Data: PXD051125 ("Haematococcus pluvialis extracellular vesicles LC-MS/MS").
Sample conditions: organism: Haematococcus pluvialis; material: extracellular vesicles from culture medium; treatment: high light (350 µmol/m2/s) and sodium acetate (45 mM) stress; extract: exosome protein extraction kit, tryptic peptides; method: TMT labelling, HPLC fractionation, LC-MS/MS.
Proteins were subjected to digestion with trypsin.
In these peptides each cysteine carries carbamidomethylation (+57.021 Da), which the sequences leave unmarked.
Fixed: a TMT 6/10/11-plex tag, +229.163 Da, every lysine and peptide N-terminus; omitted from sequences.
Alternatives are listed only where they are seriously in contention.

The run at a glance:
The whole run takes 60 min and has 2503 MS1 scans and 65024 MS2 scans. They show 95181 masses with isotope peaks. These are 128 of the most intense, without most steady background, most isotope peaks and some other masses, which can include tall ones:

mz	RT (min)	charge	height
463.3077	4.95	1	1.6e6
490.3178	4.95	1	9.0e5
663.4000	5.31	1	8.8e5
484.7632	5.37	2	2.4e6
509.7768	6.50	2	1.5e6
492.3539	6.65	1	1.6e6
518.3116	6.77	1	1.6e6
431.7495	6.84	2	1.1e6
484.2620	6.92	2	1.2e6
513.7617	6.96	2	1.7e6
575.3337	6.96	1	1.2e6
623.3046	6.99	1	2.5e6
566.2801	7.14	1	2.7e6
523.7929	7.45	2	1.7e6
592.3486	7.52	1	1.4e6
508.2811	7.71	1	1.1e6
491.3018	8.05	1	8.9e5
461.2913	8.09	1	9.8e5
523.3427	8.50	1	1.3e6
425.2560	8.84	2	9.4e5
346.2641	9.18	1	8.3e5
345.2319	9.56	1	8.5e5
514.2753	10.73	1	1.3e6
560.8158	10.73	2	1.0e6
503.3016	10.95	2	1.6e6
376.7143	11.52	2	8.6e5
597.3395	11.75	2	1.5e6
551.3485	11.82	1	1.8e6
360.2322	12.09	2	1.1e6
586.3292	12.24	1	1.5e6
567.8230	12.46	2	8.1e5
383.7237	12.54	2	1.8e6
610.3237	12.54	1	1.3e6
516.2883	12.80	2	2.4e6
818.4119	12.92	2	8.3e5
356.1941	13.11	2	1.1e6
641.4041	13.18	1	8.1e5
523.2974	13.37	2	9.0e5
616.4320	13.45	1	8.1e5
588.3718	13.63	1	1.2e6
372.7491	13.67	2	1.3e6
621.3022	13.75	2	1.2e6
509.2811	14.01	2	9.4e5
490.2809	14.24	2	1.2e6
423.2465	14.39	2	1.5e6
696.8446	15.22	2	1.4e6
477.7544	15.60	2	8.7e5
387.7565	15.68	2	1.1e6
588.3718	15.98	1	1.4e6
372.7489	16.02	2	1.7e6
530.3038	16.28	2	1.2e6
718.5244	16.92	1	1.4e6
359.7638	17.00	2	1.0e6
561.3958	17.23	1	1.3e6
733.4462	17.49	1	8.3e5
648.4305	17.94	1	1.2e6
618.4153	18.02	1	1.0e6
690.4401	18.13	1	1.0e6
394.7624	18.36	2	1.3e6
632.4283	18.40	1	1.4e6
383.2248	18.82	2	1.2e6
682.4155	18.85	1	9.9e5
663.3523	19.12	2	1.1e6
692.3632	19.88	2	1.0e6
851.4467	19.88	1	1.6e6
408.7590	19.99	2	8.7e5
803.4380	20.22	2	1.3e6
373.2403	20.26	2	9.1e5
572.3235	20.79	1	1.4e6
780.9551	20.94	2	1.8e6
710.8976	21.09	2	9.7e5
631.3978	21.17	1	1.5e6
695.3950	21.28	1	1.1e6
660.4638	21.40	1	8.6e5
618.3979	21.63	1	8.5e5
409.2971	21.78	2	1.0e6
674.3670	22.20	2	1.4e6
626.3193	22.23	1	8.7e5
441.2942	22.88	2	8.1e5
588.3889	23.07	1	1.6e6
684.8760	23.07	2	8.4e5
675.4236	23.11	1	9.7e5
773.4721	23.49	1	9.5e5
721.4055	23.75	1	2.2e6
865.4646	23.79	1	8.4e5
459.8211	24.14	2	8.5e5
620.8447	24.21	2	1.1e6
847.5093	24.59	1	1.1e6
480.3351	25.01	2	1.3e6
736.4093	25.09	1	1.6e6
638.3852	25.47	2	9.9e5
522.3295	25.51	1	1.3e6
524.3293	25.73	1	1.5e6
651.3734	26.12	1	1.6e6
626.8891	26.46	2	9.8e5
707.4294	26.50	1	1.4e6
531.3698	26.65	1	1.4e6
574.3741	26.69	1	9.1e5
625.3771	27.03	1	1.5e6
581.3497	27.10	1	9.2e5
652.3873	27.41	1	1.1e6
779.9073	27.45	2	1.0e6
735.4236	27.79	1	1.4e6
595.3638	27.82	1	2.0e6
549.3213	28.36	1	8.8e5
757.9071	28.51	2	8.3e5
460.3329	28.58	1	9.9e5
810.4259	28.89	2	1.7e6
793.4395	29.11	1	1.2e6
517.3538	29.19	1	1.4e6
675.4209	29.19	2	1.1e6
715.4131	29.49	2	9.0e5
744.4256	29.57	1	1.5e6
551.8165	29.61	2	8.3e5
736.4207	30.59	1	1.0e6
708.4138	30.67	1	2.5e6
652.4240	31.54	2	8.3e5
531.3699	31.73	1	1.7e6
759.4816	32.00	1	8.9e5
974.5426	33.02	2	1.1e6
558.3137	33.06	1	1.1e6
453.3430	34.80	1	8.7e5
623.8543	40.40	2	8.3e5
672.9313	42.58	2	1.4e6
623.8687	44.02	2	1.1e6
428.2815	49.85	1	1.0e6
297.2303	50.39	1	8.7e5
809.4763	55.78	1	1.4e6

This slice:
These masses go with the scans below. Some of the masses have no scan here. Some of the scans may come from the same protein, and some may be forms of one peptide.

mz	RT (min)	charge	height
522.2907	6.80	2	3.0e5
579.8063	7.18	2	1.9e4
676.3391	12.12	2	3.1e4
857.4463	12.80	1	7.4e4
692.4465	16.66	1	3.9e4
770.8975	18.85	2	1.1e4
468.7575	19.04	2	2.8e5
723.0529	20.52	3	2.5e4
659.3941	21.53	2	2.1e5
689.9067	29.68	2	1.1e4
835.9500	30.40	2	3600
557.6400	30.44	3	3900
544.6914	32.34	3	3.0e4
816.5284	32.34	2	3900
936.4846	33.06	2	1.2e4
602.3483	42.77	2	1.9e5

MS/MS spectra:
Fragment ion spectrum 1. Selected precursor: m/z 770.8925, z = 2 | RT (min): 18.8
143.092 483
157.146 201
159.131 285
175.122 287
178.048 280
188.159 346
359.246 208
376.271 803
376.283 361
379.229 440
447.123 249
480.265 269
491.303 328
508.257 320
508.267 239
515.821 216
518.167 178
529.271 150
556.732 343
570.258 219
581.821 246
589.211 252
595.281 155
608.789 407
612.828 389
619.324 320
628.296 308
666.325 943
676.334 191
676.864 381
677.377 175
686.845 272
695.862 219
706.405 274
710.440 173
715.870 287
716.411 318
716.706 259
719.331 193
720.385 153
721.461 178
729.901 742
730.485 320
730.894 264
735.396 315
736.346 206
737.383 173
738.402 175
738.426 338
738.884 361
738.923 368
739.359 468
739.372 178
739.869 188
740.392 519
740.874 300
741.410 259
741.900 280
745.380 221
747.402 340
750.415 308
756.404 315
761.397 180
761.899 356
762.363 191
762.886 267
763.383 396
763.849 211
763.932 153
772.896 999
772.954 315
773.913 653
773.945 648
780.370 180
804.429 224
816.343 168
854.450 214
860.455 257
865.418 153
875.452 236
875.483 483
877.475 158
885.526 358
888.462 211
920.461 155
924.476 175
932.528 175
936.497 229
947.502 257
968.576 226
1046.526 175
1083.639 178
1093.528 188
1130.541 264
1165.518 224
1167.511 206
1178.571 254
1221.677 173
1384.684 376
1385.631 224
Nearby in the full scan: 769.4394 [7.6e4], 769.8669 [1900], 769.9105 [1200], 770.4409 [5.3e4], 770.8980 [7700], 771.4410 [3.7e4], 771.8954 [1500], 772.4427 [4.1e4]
Interpretation: DYSAPTGEDK, very strong
Peak annotations:
- 359.25: y1-NH3
- 376.27: y1
- 480.27: a2
- 491.30: y2
- 508.26: b2
- 508.27: y8-H2O++
- 595.28: b3
- 666.33: b4
- 677.38: y4
- 745.38: b5-H2O
- 761.40: y5-NH3
- 761.90: parent-H2O++
- 763.38: b5
- 875.45: y6
- 1165.52: b9
- 1178.57: y9-H2O

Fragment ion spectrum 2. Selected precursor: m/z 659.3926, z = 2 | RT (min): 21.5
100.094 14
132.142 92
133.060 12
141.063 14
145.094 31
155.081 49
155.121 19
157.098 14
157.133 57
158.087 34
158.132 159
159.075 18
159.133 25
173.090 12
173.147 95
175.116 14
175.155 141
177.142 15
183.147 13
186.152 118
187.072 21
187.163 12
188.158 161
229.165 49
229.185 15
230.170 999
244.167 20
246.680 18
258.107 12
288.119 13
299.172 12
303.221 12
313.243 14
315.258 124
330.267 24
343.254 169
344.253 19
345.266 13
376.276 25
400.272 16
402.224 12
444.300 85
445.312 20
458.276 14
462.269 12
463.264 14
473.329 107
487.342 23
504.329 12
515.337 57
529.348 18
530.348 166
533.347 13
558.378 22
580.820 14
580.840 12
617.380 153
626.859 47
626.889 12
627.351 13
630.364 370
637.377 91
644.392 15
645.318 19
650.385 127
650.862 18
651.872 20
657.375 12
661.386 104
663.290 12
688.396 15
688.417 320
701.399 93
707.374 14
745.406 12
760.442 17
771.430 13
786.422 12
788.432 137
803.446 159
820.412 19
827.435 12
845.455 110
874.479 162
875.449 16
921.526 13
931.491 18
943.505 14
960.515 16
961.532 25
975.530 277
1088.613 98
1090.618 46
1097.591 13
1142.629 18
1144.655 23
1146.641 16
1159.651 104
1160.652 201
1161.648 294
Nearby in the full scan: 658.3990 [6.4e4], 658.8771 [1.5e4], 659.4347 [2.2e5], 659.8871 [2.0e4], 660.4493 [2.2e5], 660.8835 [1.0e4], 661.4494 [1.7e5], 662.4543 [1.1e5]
Interpretation: ITADASGPK, very strong
Peak annotations:
- 155.08: internal GP
- 159.08: internal AS
- 173.09: internal TA
- 187.07: internal AD
- 230.17: cleaved tag
- 258.11: internal ADA
- 288.12: internal TAD
- 315.26: a1
- 343.25: b1
- 376.28: y1
- 402.22: y6++
- 444.30: b2
- 473.33: y2
- 487.34: a3
- 515.34: b3
- 530.35: y3
- 617.38: y4
- 630.36: b4
- 650.39: parent-H2O++
- 688.42: y5
- 701.40: b5
- 760.44: a6
- 786.42: y6-NH3
- 788.43: b6
- 803.45: y6
- 845.46: b7
- 874.48: y7
- 975.53: y8

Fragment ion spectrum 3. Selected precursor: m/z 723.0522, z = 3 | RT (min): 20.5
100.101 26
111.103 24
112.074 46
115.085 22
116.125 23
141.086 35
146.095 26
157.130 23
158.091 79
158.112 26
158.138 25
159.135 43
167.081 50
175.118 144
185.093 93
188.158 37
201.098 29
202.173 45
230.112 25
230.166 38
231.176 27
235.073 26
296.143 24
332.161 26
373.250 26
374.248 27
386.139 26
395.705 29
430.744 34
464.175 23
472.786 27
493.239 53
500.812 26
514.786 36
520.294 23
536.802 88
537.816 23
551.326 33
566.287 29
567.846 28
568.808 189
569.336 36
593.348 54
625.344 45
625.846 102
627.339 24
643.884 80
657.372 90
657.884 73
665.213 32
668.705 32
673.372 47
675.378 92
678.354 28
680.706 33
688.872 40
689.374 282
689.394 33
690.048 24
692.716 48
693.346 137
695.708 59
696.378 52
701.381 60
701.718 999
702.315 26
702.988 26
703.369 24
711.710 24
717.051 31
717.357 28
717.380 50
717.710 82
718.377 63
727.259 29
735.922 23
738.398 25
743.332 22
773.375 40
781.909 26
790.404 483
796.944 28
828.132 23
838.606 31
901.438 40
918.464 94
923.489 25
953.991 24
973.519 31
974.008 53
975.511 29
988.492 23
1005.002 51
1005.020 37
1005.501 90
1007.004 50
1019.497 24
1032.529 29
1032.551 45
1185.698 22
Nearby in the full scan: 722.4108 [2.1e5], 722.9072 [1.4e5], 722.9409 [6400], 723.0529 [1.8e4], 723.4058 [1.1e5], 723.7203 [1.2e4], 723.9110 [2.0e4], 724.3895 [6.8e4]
Interpretation: KGEM[Oxidation]TDLQPSLGSSSR, strong
Peak annotations:
- 158.09: y1-NH3
- 175.12: y1
- 395.71: y8++
- 493.24: y5
- 568.81: b6++
- 625.34: b7++
- 689.37: b8++
- 693.35: y7
- 701.72: parent-CH4SO+++
- 717.05: parent-H2O+++
- 717.38: parent-NH3+++
- 717.71: parent-NH3+++ isotope
- 773.38: y8-NH3
- 790.40: y8
- 901.44: y9-NH3
- 918.46: y9

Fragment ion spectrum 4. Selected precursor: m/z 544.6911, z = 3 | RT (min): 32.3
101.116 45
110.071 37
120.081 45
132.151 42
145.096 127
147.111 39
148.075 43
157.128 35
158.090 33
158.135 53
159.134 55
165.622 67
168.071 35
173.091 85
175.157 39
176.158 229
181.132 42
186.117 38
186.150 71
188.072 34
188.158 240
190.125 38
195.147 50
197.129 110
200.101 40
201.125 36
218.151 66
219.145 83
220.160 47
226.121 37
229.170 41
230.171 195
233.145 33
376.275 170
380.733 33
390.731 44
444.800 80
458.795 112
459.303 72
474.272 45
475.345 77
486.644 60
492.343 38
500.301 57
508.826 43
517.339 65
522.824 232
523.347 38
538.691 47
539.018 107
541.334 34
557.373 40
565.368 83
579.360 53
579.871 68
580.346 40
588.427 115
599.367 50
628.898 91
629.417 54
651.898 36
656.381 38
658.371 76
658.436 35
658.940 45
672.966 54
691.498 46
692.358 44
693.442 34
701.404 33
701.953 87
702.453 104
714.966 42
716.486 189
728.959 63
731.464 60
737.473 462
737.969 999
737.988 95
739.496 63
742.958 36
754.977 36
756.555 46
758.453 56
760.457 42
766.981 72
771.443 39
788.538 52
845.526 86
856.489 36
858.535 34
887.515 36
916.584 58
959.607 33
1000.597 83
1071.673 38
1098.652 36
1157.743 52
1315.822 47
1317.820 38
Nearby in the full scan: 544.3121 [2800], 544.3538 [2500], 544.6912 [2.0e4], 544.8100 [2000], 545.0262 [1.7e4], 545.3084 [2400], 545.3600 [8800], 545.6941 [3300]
Interpretation: SKLEQLVK, strong
Peak annotations:
- 230.17: cleaved tag
- 376.28: y1
- 458.80: b4++
- 475.35: y2
- 522.82: b5++
- 538.69: parent-H2O+++
- 539.02: parent-NH3+++
- 579.36: b6++
- 588.43: y3
- 628.90: b7++
- 658.44: y7++
- 658.94: y7++ isotope
- 716.49: y4
- 845.53: y5
- 916.58: b4

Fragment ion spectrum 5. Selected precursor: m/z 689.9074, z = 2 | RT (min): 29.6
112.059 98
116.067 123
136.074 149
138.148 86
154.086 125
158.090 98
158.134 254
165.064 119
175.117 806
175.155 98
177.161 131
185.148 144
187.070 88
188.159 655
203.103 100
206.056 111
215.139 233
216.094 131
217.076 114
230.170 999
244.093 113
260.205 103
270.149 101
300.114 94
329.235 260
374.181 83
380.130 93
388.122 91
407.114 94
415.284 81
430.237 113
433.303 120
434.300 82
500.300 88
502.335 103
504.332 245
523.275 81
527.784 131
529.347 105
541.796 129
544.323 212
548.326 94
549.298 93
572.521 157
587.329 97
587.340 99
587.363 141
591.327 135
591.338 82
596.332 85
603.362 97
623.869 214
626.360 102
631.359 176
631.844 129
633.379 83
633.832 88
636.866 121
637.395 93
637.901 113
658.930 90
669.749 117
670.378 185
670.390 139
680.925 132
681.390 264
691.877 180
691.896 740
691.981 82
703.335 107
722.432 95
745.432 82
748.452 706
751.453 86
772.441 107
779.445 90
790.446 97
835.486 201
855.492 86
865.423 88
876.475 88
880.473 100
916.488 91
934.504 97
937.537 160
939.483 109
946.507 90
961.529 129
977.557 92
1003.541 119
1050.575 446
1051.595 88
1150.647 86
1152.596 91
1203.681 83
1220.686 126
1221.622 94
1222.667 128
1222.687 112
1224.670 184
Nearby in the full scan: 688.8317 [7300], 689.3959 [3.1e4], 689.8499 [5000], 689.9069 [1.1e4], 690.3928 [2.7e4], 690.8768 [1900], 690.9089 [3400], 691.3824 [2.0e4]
Interpretation: VNTSPFAGK, very strong
Peak annotations:
- 230.17: cleaved tag
- 329.24: b1
- 415.28: a2
- 433.30: y2
- 504.33: y3
- 544.32: b3
- 603.36: a4
- 631.36: b4
- 681.39: parent-NH3++
- 748.45: y5
- 835.49: y6
- 946.51: b7
- 1003.54: b8
- 1050.58: y8

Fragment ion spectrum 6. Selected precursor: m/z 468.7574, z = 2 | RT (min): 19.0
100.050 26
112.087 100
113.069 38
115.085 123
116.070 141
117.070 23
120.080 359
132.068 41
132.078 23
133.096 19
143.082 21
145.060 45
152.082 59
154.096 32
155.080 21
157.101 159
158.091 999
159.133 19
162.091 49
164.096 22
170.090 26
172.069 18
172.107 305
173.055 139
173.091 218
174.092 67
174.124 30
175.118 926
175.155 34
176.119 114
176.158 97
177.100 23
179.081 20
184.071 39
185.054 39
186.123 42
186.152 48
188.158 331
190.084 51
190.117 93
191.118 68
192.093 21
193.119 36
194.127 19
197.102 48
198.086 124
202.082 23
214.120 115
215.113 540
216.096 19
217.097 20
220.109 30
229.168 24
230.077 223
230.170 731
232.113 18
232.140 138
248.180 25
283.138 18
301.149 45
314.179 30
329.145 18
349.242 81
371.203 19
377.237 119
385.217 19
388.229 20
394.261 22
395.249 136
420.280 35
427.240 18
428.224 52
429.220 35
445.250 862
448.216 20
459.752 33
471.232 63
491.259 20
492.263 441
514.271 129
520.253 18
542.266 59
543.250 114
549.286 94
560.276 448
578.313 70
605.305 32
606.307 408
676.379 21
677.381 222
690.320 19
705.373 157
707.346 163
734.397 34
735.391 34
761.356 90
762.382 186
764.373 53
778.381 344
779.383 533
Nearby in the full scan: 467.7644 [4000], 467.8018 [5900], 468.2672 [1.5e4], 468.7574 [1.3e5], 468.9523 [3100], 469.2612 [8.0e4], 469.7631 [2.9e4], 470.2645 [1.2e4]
Interpretation: FN[Deamidated]GGVGR, very strong
Peak annotations:
- 112.09: immonium R-NH3
- 120.08: immonium F
- 145.06: internal N[Deamidated]G-CO
- 158.09: y1-NH3
- 173.06: internal N[Deamidated]G
- 175.12: y1
- 176.12: y1 isotope
- 215.11: y2-NH3
- 230.08: internal N[Deamidated]GG
- 230.17: cleaved tag
- 232.14: y2
- 314.18: y3-NH3
- 329.15: internal N[Deamidated]GGV
- 349.24: a1
- 371.20: y4-NH3
- 377.24: b1
- 388.23: y4
- 428.22: y5-NH3
- 445.25: y5
- 459.75: parent-H2O++
- 492.26: b2
- 543.25: y6-NH3
- 549.29: b3
- 560.28: y6
- 578.31: a4
- 606.31: b4
- 677.38: a5
- 705.37: b5

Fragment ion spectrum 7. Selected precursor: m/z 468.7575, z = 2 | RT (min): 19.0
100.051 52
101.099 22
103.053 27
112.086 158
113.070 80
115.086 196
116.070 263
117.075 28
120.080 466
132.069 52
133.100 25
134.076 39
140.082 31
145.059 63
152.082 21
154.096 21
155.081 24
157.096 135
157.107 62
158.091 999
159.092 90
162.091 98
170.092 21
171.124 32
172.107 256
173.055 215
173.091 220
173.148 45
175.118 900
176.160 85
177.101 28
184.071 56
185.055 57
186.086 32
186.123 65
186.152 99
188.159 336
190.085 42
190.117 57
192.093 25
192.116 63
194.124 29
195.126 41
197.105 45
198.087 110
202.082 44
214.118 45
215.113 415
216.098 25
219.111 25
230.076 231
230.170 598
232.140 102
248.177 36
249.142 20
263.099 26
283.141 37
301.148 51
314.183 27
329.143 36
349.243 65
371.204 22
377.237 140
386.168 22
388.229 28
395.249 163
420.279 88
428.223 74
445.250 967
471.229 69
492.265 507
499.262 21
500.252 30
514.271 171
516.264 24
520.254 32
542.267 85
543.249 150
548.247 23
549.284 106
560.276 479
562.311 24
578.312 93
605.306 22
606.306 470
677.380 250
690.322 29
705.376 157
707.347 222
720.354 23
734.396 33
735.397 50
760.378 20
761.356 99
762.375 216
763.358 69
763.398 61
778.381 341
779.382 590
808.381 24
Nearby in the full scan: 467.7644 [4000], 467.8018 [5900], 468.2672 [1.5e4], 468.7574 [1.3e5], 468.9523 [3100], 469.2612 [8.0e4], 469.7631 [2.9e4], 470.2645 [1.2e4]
The same precursor as scan 6 and at about the same time. Recurring here: scan 6's b3, b4, b5, y1, y2, y4, y5 and y6.
Interpretation: FN[Deamidated]GGVGR, very strong
Peak annotations:
- 112.09: immonium R-NH3
- 120.08: immonium F
- 145.06: internal N[Deamidated]G-CO
- 157.10: internal GV
- 157.11: y1-H2O
- 158.09: y1-NH3
- 159.09: y1-NH3 isotope
- 173.06: internal N[Deamidated]G
- 175.12: y1
- 214.12: internal GGV
- 215.11: y2-NH3
- 230.08: internal N[Deamidated]GG
- 230.17: cleaved tag
- 232.14: y2
- 314.18: y3-NH3
- 329.14: internal N[Deamidated]GGV
- 349.24: a1
- 371.20: y4-NH3
- 377.24: b1
- 388.23: y4
- 428.22: y5-NH3
- 445.25: y5
- 492.27: b2
- 543.25: y6-NH3
- 549.28: b3
- 560.28: y6
- 578.31: a4
- 606.31: b4
- 677.38: a5
- 705.38: b5

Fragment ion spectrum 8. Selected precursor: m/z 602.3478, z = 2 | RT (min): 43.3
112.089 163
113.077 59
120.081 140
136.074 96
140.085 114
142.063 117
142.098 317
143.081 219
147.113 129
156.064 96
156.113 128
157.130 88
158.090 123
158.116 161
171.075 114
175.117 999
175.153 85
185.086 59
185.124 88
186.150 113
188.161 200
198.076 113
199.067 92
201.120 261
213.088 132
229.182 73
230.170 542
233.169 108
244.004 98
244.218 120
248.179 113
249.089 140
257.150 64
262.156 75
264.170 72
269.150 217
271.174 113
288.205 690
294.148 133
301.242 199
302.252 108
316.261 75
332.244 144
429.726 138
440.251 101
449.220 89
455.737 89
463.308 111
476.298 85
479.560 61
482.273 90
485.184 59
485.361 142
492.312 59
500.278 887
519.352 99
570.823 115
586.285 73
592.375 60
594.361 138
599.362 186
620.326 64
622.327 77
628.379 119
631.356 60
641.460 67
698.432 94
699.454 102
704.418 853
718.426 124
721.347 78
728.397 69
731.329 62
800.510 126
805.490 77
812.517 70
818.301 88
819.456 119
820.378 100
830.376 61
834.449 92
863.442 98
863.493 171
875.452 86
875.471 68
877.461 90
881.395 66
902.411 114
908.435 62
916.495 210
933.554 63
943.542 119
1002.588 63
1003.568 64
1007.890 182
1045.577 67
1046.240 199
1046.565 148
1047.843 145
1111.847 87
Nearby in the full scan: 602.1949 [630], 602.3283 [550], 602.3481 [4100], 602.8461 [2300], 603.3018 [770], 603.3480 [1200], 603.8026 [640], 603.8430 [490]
Interpretation: VFLDPDLR, strong
Peak annotations:
- 120.08: immonium F
- 158.09: y1-NH3
- 175.12: y1
- 230.17: cleaved tag
- 271.17: y2-NH3
- 288.21: y2
- 301.24: a1
- 429.73: y7-NH3++
- 476.30: b2
- 482.27: y4-H2O
- 500.28: y4
- 704.42: b4
- 728.40: y6
- 875.47: y7
- 916.50: b6

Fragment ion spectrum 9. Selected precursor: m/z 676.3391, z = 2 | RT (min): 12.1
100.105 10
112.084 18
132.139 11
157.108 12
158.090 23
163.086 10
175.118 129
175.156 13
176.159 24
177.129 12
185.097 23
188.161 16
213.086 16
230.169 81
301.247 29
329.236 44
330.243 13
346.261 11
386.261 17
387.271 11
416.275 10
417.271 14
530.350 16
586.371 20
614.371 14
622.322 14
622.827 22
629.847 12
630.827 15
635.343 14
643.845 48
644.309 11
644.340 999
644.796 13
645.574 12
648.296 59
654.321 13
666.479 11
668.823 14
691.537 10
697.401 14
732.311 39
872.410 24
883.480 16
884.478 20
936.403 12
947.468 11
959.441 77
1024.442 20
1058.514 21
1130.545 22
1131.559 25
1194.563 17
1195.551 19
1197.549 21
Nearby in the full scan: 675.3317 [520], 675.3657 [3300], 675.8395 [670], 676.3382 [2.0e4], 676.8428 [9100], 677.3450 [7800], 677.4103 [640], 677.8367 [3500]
Interpretation: VSPTM[Oxidation]GETER, moderate
Peak annotations:
- 157.11: y1-H2O
- 158.09: y1-NH3
- 175.12: y1
- 230.17: cleaved tag
- 301.25: a1
- 329.24: b1
- 416.28: b2
- 586.37: a4
- 614.37: b4
- 644.34: parent-CH4SO++
- 697.40: b5-CH4SO
- 872.41: y8-CH4SO
- 936.40: y8
- 947.47: b7
- 959.44: y9-CH4SO

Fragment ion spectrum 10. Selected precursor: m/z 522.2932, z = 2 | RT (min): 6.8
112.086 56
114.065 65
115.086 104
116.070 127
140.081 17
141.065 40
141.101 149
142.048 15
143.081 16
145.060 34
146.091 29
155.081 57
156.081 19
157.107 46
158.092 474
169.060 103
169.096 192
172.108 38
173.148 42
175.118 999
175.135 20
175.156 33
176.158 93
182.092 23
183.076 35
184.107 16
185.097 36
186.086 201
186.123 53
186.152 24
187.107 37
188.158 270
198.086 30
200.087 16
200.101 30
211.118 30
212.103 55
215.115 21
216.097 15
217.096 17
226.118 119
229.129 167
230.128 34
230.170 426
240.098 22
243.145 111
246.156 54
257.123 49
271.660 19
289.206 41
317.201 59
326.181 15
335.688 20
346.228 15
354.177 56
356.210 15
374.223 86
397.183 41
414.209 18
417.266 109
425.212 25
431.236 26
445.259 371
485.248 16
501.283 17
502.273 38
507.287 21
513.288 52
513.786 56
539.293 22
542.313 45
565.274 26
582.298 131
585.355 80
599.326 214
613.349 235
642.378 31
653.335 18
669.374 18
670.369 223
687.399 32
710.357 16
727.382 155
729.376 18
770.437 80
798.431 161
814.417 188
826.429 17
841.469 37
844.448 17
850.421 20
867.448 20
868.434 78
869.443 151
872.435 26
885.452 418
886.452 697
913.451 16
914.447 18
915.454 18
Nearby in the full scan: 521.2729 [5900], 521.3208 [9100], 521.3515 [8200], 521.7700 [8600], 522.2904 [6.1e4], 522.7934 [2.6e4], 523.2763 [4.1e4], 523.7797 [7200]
Interpretation: SGAPAGQAR, very strong
Peak annotations:
- 112.09: immonium R-NH3
- 141.10: internal AP-CO
- 157.11: y1-H2O
- 158.09: y1-NH3
- 169.10: internal AP
- 172.11: internal QA-CO
- 175.12: y1
- 186.09: internal GQ
- 200.10: internal QA
- 226.12: internal GAP
- 229.13: y2-NH3
- 230.17: cleaved tag
- 246.16: y2
- 257.12: internal AGQ
- 289.21: a1
- 317.20: b1
- 335.69: y7++
- 346.23: a2
- 354.18: internal PAGQ
- 356.21: b2-H2O
- 374.22: b2
- 414.21: y4-NH3
- 417.27: a3
- 425.21: internal PAGQA
- 431.24: y4
- 445.26: b3
- 485.25: y5-NH3
- 502.27: y5
- 513.29: parent-H2O++
- 513.79: parent-H2O++ isotope
- 542.31: b4
- 582.30: y6-NH3
- 585.36: a5
- 599.33: y6
- 613.35: b5
- 642.38: a6
- 653.34: y7-NH3
- 670.37: b6
- 710.36: y8-NH3
- 727.38: y8
- 770.44: a7
- 798.43: b7

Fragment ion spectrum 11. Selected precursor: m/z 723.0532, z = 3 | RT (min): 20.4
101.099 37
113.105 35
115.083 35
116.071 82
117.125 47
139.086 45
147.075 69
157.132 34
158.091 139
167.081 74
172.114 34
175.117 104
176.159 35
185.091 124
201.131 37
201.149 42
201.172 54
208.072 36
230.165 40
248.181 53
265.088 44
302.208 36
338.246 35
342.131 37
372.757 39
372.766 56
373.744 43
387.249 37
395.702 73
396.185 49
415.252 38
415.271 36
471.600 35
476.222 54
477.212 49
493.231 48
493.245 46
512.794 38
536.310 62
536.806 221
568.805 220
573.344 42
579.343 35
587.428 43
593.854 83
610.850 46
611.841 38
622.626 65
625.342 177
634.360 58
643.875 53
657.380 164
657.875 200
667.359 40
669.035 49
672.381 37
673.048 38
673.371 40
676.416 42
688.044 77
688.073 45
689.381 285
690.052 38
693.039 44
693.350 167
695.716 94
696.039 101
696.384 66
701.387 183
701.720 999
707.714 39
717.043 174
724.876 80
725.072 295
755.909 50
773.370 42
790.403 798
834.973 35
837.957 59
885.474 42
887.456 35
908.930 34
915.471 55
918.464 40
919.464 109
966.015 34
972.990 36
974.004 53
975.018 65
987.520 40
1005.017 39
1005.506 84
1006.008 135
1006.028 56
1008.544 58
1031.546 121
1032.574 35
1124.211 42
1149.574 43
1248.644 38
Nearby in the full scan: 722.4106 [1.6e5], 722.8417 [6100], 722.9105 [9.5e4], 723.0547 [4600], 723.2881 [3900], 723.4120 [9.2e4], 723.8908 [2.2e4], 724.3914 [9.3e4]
The same precursor as scan 3 and at about the same time. The peaks in common include scan 3's b7++, b8++, y1, y5, y7, y8, y8++ and y9.
Interpretation: KGEM[Oxidation]TDLQPSLGSSSR, very strong
Peak annotations:
- 158.09: y1-NH3
- 175.12: y1
- 387.25: b3++
- 395.70: y8++
- 493.23: y5
- 568.81: b6++
- 587.43: b1
- 625.34: b7++
- 689.38: b8++
- 693.35: y7
- 701.72: parent-CH4SO+++
- 717.04: parent-H2O+++
- 773.37: y8-NH3
- 790.40: y8
- 837.96: b11++
- 918.46: y9
- 1031.55: y10

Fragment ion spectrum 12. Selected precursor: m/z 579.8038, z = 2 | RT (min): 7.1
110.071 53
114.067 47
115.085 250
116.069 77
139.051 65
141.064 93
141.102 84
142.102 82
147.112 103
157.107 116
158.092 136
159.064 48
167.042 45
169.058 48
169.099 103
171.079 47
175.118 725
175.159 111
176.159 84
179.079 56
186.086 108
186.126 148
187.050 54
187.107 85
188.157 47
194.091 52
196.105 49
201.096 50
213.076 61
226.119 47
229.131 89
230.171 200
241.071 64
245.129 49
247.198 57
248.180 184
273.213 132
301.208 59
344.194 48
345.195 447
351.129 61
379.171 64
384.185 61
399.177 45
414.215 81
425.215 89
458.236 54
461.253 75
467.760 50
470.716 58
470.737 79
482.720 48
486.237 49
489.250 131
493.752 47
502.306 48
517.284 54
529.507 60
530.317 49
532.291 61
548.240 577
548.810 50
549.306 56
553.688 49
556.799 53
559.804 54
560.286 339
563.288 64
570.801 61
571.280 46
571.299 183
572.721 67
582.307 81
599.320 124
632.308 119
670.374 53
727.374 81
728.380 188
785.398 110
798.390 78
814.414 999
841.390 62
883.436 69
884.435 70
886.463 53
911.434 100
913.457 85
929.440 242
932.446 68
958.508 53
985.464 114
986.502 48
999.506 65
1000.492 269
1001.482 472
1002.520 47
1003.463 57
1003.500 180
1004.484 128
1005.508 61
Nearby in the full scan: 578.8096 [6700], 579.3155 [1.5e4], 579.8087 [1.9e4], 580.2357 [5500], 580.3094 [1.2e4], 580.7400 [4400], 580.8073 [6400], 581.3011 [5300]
Compared with scan 10, the neutral mass is about 115.02 Da heavier. Recurring here: scan 10's y1, y6 and y8. Shifted by that mass: scan 10's b2 to 489.25 (b3 here), b3 to 560.29 (b4 here), b5 to 728.38 (b6 here), b6 to 785.40 (b7 here), b7 to 913.46 (b8 here).
Interpretation: N[Deamidated]SGAPAGQAR, very strong
Peak annotations:
- 157.11: y1-H2O
- 158.09: y1-NH3
- 175.12: y1
- 226.12: internal GAP
- 229.13: y2-NH3
- 230.17: cleaved tag
- 345.20: b1
- 414.22: b2-H2O
- 425.22: internal PAGQA
- 461.25: a3
- 489.25: b3
- 532.29: a4
- 560.29: b4
- 570.80: parent-H2O++
- 571.30: parent-NH3++
- 599.32: y6
- 727.37: y8
- 728.38: b6
- 785.40: b7
- 814.41: y9
- 913.46: b8

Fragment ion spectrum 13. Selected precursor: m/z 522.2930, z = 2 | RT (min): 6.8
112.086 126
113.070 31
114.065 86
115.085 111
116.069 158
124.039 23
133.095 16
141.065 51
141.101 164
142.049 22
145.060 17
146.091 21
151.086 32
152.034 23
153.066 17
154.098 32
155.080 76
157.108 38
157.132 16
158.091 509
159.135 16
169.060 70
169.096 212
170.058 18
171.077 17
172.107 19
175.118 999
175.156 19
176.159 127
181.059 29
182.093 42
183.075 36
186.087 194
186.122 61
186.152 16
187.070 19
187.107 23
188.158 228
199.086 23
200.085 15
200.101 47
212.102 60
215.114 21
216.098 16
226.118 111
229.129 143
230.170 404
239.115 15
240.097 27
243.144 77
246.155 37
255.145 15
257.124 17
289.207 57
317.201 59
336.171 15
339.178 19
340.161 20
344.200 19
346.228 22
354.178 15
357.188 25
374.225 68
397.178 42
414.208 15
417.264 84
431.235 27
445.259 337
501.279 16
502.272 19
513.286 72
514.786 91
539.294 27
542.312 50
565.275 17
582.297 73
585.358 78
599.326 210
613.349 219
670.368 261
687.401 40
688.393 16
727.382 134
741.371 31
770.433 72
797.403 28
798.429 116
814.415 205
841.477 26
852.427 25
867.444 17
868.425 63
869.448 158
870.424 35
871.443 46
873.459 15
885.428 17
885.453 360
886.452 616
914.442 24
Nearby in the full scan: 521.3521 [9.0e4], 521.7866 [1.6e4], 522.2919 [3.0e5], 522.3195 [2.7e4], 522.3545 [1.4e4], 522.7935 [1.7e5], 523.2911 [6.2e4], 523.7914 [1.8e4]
The same precursor as scan 10 and at about the same time. Shared peaks include scan 10's b6, b7, y1, y2, y4, y5, y6 and y8.
Interpretation: SGAPAGQAR, very strong
Peak annotations:
- 112.09: immonium R-NH3
- 141.10: internal AP-CO
- 157.11: y1-H2O
- 158.09: y1-NH3
- 169.10: internal AP
- 172.11: internal QA-CO
- 175.12: y1
- 186.09: internal GQ
- 200.10: internal QA
- 226.12: internal GAP
- 229.13: y2-NH3
- 230.17: cleaved tag
- 246.16: y2
- 257.12: internal AGQ
- 289.21: a1
- 317.20: b1
- 346.23: a2
- 354.18: internal PAGQ
- 357.19: y3-NH3
- 374.23: b2
- 414.21: y4-NH3
- 417.26: a3
- 431.24: y4
- 445.26: b3
- 502.27: y5
- 513.29: parent-H2O++
- 542.31: b4
- 582.30: y6-NH3
- 585.36: a5
- 599.33: y6
- 613.35: b5
- 670.37: b6
- 727.38: y8
- 770.43: a7
- 798.43: b7

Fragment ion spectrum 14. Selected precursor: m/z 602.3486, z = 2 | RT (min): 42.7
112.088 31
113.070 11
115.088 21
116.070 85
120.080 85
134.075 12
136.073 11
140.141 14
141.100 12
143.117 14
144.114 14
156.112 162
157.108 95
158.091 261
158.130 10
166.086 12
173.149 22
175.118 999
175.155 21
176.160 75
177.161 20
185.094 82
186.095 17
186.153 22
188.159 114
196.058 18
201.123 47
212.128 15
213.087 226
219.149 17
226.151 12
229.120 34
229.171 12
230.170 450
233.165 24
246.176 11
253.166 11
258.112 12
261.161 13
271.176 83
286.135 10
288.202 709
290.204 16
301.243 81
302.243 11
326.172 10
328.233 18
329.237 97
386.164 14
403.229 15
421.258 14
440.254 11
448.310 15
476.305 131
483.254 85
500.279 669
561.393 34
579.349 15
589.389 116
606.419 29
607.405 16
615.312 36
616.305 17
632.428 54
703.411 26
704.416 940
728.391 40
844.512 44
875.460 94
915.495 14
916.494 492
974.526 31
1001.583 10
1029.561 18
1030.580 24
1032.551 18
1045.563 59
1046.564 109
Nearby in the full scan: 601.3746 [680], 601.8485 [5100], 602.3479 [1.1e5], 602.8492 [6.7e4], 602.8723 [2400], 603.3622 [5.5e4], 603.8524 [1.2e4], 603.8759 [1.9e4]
The same precursor as scan 8. Shared peaks include that scan's b2, b4, b6, y1, y2, y4, y6 and y7.
Interpretation: VFLDPDLR, very strong
Peak annotations:
- 120.08: immonium F
- 157.11: y1-H2O
- 158.09: y1-NH3
- 175.12: y1
- 213.09: internal DP
- 230.17: cleaved tag
- 271.18: y2-NH3
- 288.20: y2
- 301.24: a1
- 326.17: internal LDP
- 329.24: b1
- 403.23: y3
- 448.31: a2
- 476.31: b2
- 483.25: y4-NH3
- 500.28: y4
- 561.39: a3
- 589.39: b3
- 615.31: y5
- 704.42: b4
- 728.39: y6
- 875.46: y7
- 916.49: b6

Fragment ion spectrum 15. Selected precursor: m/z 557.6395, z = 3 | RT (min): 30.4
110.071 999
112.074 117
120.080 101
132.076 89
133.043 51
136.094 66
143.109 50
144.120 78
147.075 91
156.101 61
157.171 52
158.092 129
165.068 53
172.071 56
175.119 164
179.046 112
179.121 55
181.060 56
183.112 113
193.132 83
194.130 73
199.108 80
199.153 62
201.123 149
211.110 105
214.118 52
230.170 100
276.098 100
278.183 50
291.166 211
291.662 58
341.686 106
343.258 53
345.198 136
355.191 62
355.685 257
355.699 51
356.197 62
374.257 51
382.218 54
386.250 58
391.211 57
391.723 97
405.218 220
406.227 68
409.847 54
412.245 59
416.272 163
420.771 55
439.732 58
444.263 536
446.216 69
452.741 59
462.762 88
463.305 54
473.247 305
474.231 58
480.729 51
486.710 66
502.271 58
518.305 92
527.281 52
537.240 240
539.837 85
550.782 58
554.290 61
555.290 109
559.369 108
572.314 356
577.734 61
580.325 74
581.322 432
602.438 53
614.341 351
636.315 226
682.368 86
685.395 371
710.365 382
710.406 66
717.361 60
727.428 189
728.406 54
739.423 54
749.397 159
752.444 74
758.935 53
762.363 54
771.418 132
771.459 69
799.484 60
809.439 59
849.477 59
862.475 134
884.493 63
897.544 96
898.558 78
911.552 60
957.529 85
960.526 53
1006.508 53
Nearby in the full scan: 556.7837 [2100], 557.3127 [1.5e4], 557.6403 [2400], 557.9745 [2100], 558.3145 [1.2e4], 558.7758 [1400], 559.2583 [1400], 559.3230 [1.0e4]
Interpretation: DVHEVLLVGGM[Oxidation]TR, very strong
Peak annotations:
- 110.07: immonium H
- 158.09: y1-NH3
- 175.12: y1
- 214.12: internal VGG
- 230.17: cleaved tag
- 291.17: b3++
- 345.20: b1
- 355.69: b4++
- 405.22: b5++
- 416.27: a2
- 444.26: b2
- 473.25: y5-CH4SO
- 518.31: b7++
- 537.24: y5
- 572.31: y6-CH4SO
- 581.32: b3
- 614.34: y11++
- 636.32: y6
- 682.37: a4
- 685.40: y7-CH4SO
- 710.37: b4
- 749.40: y7
- 809.44: b5
- 862.48: y8
- 897.54: y9-CH4SO

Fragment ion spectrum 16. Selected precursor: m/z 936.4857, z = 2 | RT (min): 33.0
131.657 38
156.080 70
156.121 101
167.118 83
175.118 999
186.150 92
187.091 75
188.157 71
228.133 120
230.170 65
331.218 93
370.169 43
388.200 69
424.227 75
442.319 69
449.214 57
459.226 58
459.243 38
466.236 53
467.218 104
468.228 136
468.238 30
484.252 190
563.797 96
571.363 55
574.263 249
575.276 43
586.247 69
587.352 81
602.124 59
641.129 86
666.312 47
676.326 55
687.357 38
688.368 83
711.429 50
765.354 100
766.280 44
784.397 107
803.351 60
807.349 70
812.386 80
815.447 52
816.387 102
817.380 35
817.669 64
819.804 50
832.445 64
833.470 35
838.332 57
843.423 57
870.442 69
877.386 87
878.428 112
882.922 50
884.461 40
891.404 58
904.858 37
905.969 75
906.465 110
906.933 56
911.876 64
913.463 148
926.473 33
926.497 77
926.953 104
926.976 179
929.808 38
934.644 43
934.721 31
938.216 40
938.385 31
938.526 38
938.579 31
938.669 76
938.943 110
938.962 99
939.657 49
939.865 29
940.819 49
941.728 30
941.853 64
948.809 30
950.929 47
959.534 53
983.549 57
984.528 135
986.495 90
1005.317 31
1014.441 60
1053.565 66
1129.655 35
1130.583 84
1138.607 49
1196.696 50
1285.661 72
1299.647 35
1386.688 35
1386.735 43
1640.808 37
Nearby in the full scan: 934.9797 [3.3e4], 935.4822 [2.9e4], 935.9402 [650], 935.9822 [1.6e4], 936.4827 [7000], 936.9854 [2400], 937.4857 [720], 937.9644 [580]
Interpretation: NDDLEAVVQATPPDR as its M+3 isotope, very strong
Peak annotations:
- 175.12: y1
- 230.17: cleaved tag
- 370.17: y3-NH3
- 459.24: b2
- 466.24: y4-H2O
- 467.22: y4-NH3
- 484.25: y4
- 574.26: b3
- 687.36: b4
- 784.40: y7
- 816.39: b5
- 926.47: parent-NH3++
- 926.98: parent-NH3++ isotope
- 986.50: b7
- 1053.57: y10

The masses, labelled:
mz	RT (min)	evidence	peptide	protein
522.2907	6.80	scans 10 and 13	SGAPAGQAR	Component of cytosolic 80S ribosome and 60S large subunit (A0A699YJE5)
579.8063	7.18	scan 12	N[Deamidated]SGAPAGQAR	Component of cytosolic 80S ribosome and 60S large subunit (A0A699YJE5)
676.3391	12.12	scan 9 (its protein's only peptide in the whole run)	VSPTM[Oxidation]GETER (uncertain)	Protein kinase domain-containing protein (A0A699YUC5), if the peptide is right (rests on one peptide)
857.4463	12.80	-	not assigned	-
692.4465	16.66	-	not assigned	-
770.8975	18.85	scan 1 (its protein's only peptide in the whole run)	DYSAPTGEDK	MFAP1 domain-containing protein (A0A6A0A1I6) (rests on one peptide)
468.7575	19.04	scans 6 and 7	FN[Deamidated]GGVGR	Component of cytosolic 80S ribosome and 60S large subunit (A0A699YJE5)
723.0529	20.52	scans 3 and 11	KGEM[Oxidation]TDLQPSLGSSSR	Elongation factor Tu, chloroplastic (A0A699ZWK5)
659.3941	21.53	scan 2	ITADASGPK	Uncharacterized protein (A0A699ZRE5)
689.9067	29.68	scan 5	VNTSPFAGK	Elongation factor Tu, chloroplastic (A0A699ZWK5)
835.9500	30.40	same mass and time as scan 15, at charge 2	DVHEVLLVGGM[Oxidation]TR	Uncharacterized protein (A0A699ZRE5)
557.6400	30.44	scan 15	DVHEVLLVGGM[Oxidation]TR	Uncharacterized protein (A0A699ZRE5)
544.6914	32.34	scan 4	SKLEQLVK	Uncharacterized protein (A0A699ZRE5)
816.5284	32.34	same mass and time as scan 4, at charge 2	SKLEQLVK	Uncharacterized protein (A0A699ZRE5)
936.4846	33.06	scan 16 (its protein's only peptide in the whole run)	NDDLEAVVQATPPDR as its M+3 isotope	Ketopantoate reductase N-terminal domain-containing protein (A0A699YVW4) (rests on one peptide)
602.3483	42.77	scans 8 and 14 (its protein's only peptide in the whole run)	VFLDPDLR	Uncharacterized protein (A0A6A0ALT3) (rests on one peptide)

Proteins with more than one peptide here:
- Scans 2, 4 and 15: 3 peptides of Uncharacterized protein (HaLaN_18190, A0A699ZRE5, Haematococcus lacustris). These scans cover residues 135-143, 152-159 and 182-194 of its 301 residues.
- Scans 3, 5 and 11: 2 peptides of Elongation factor Tu, chloroplastic (HaLaN_20616, A0A699ZWK5, Haematococcus lacustris). These scans cover residues 400-408 and 500-515 of its 569 residues.
- Scans 6, 7, 10, 12 and 13: 3 peptides of Component of cytosolic 80S ribosome and 60S large subunit (HaLaN_04499, A0A699YJE5, Haematococcus lacustris). These scans cover residues 84-90 and 96-105 of its 165 residues.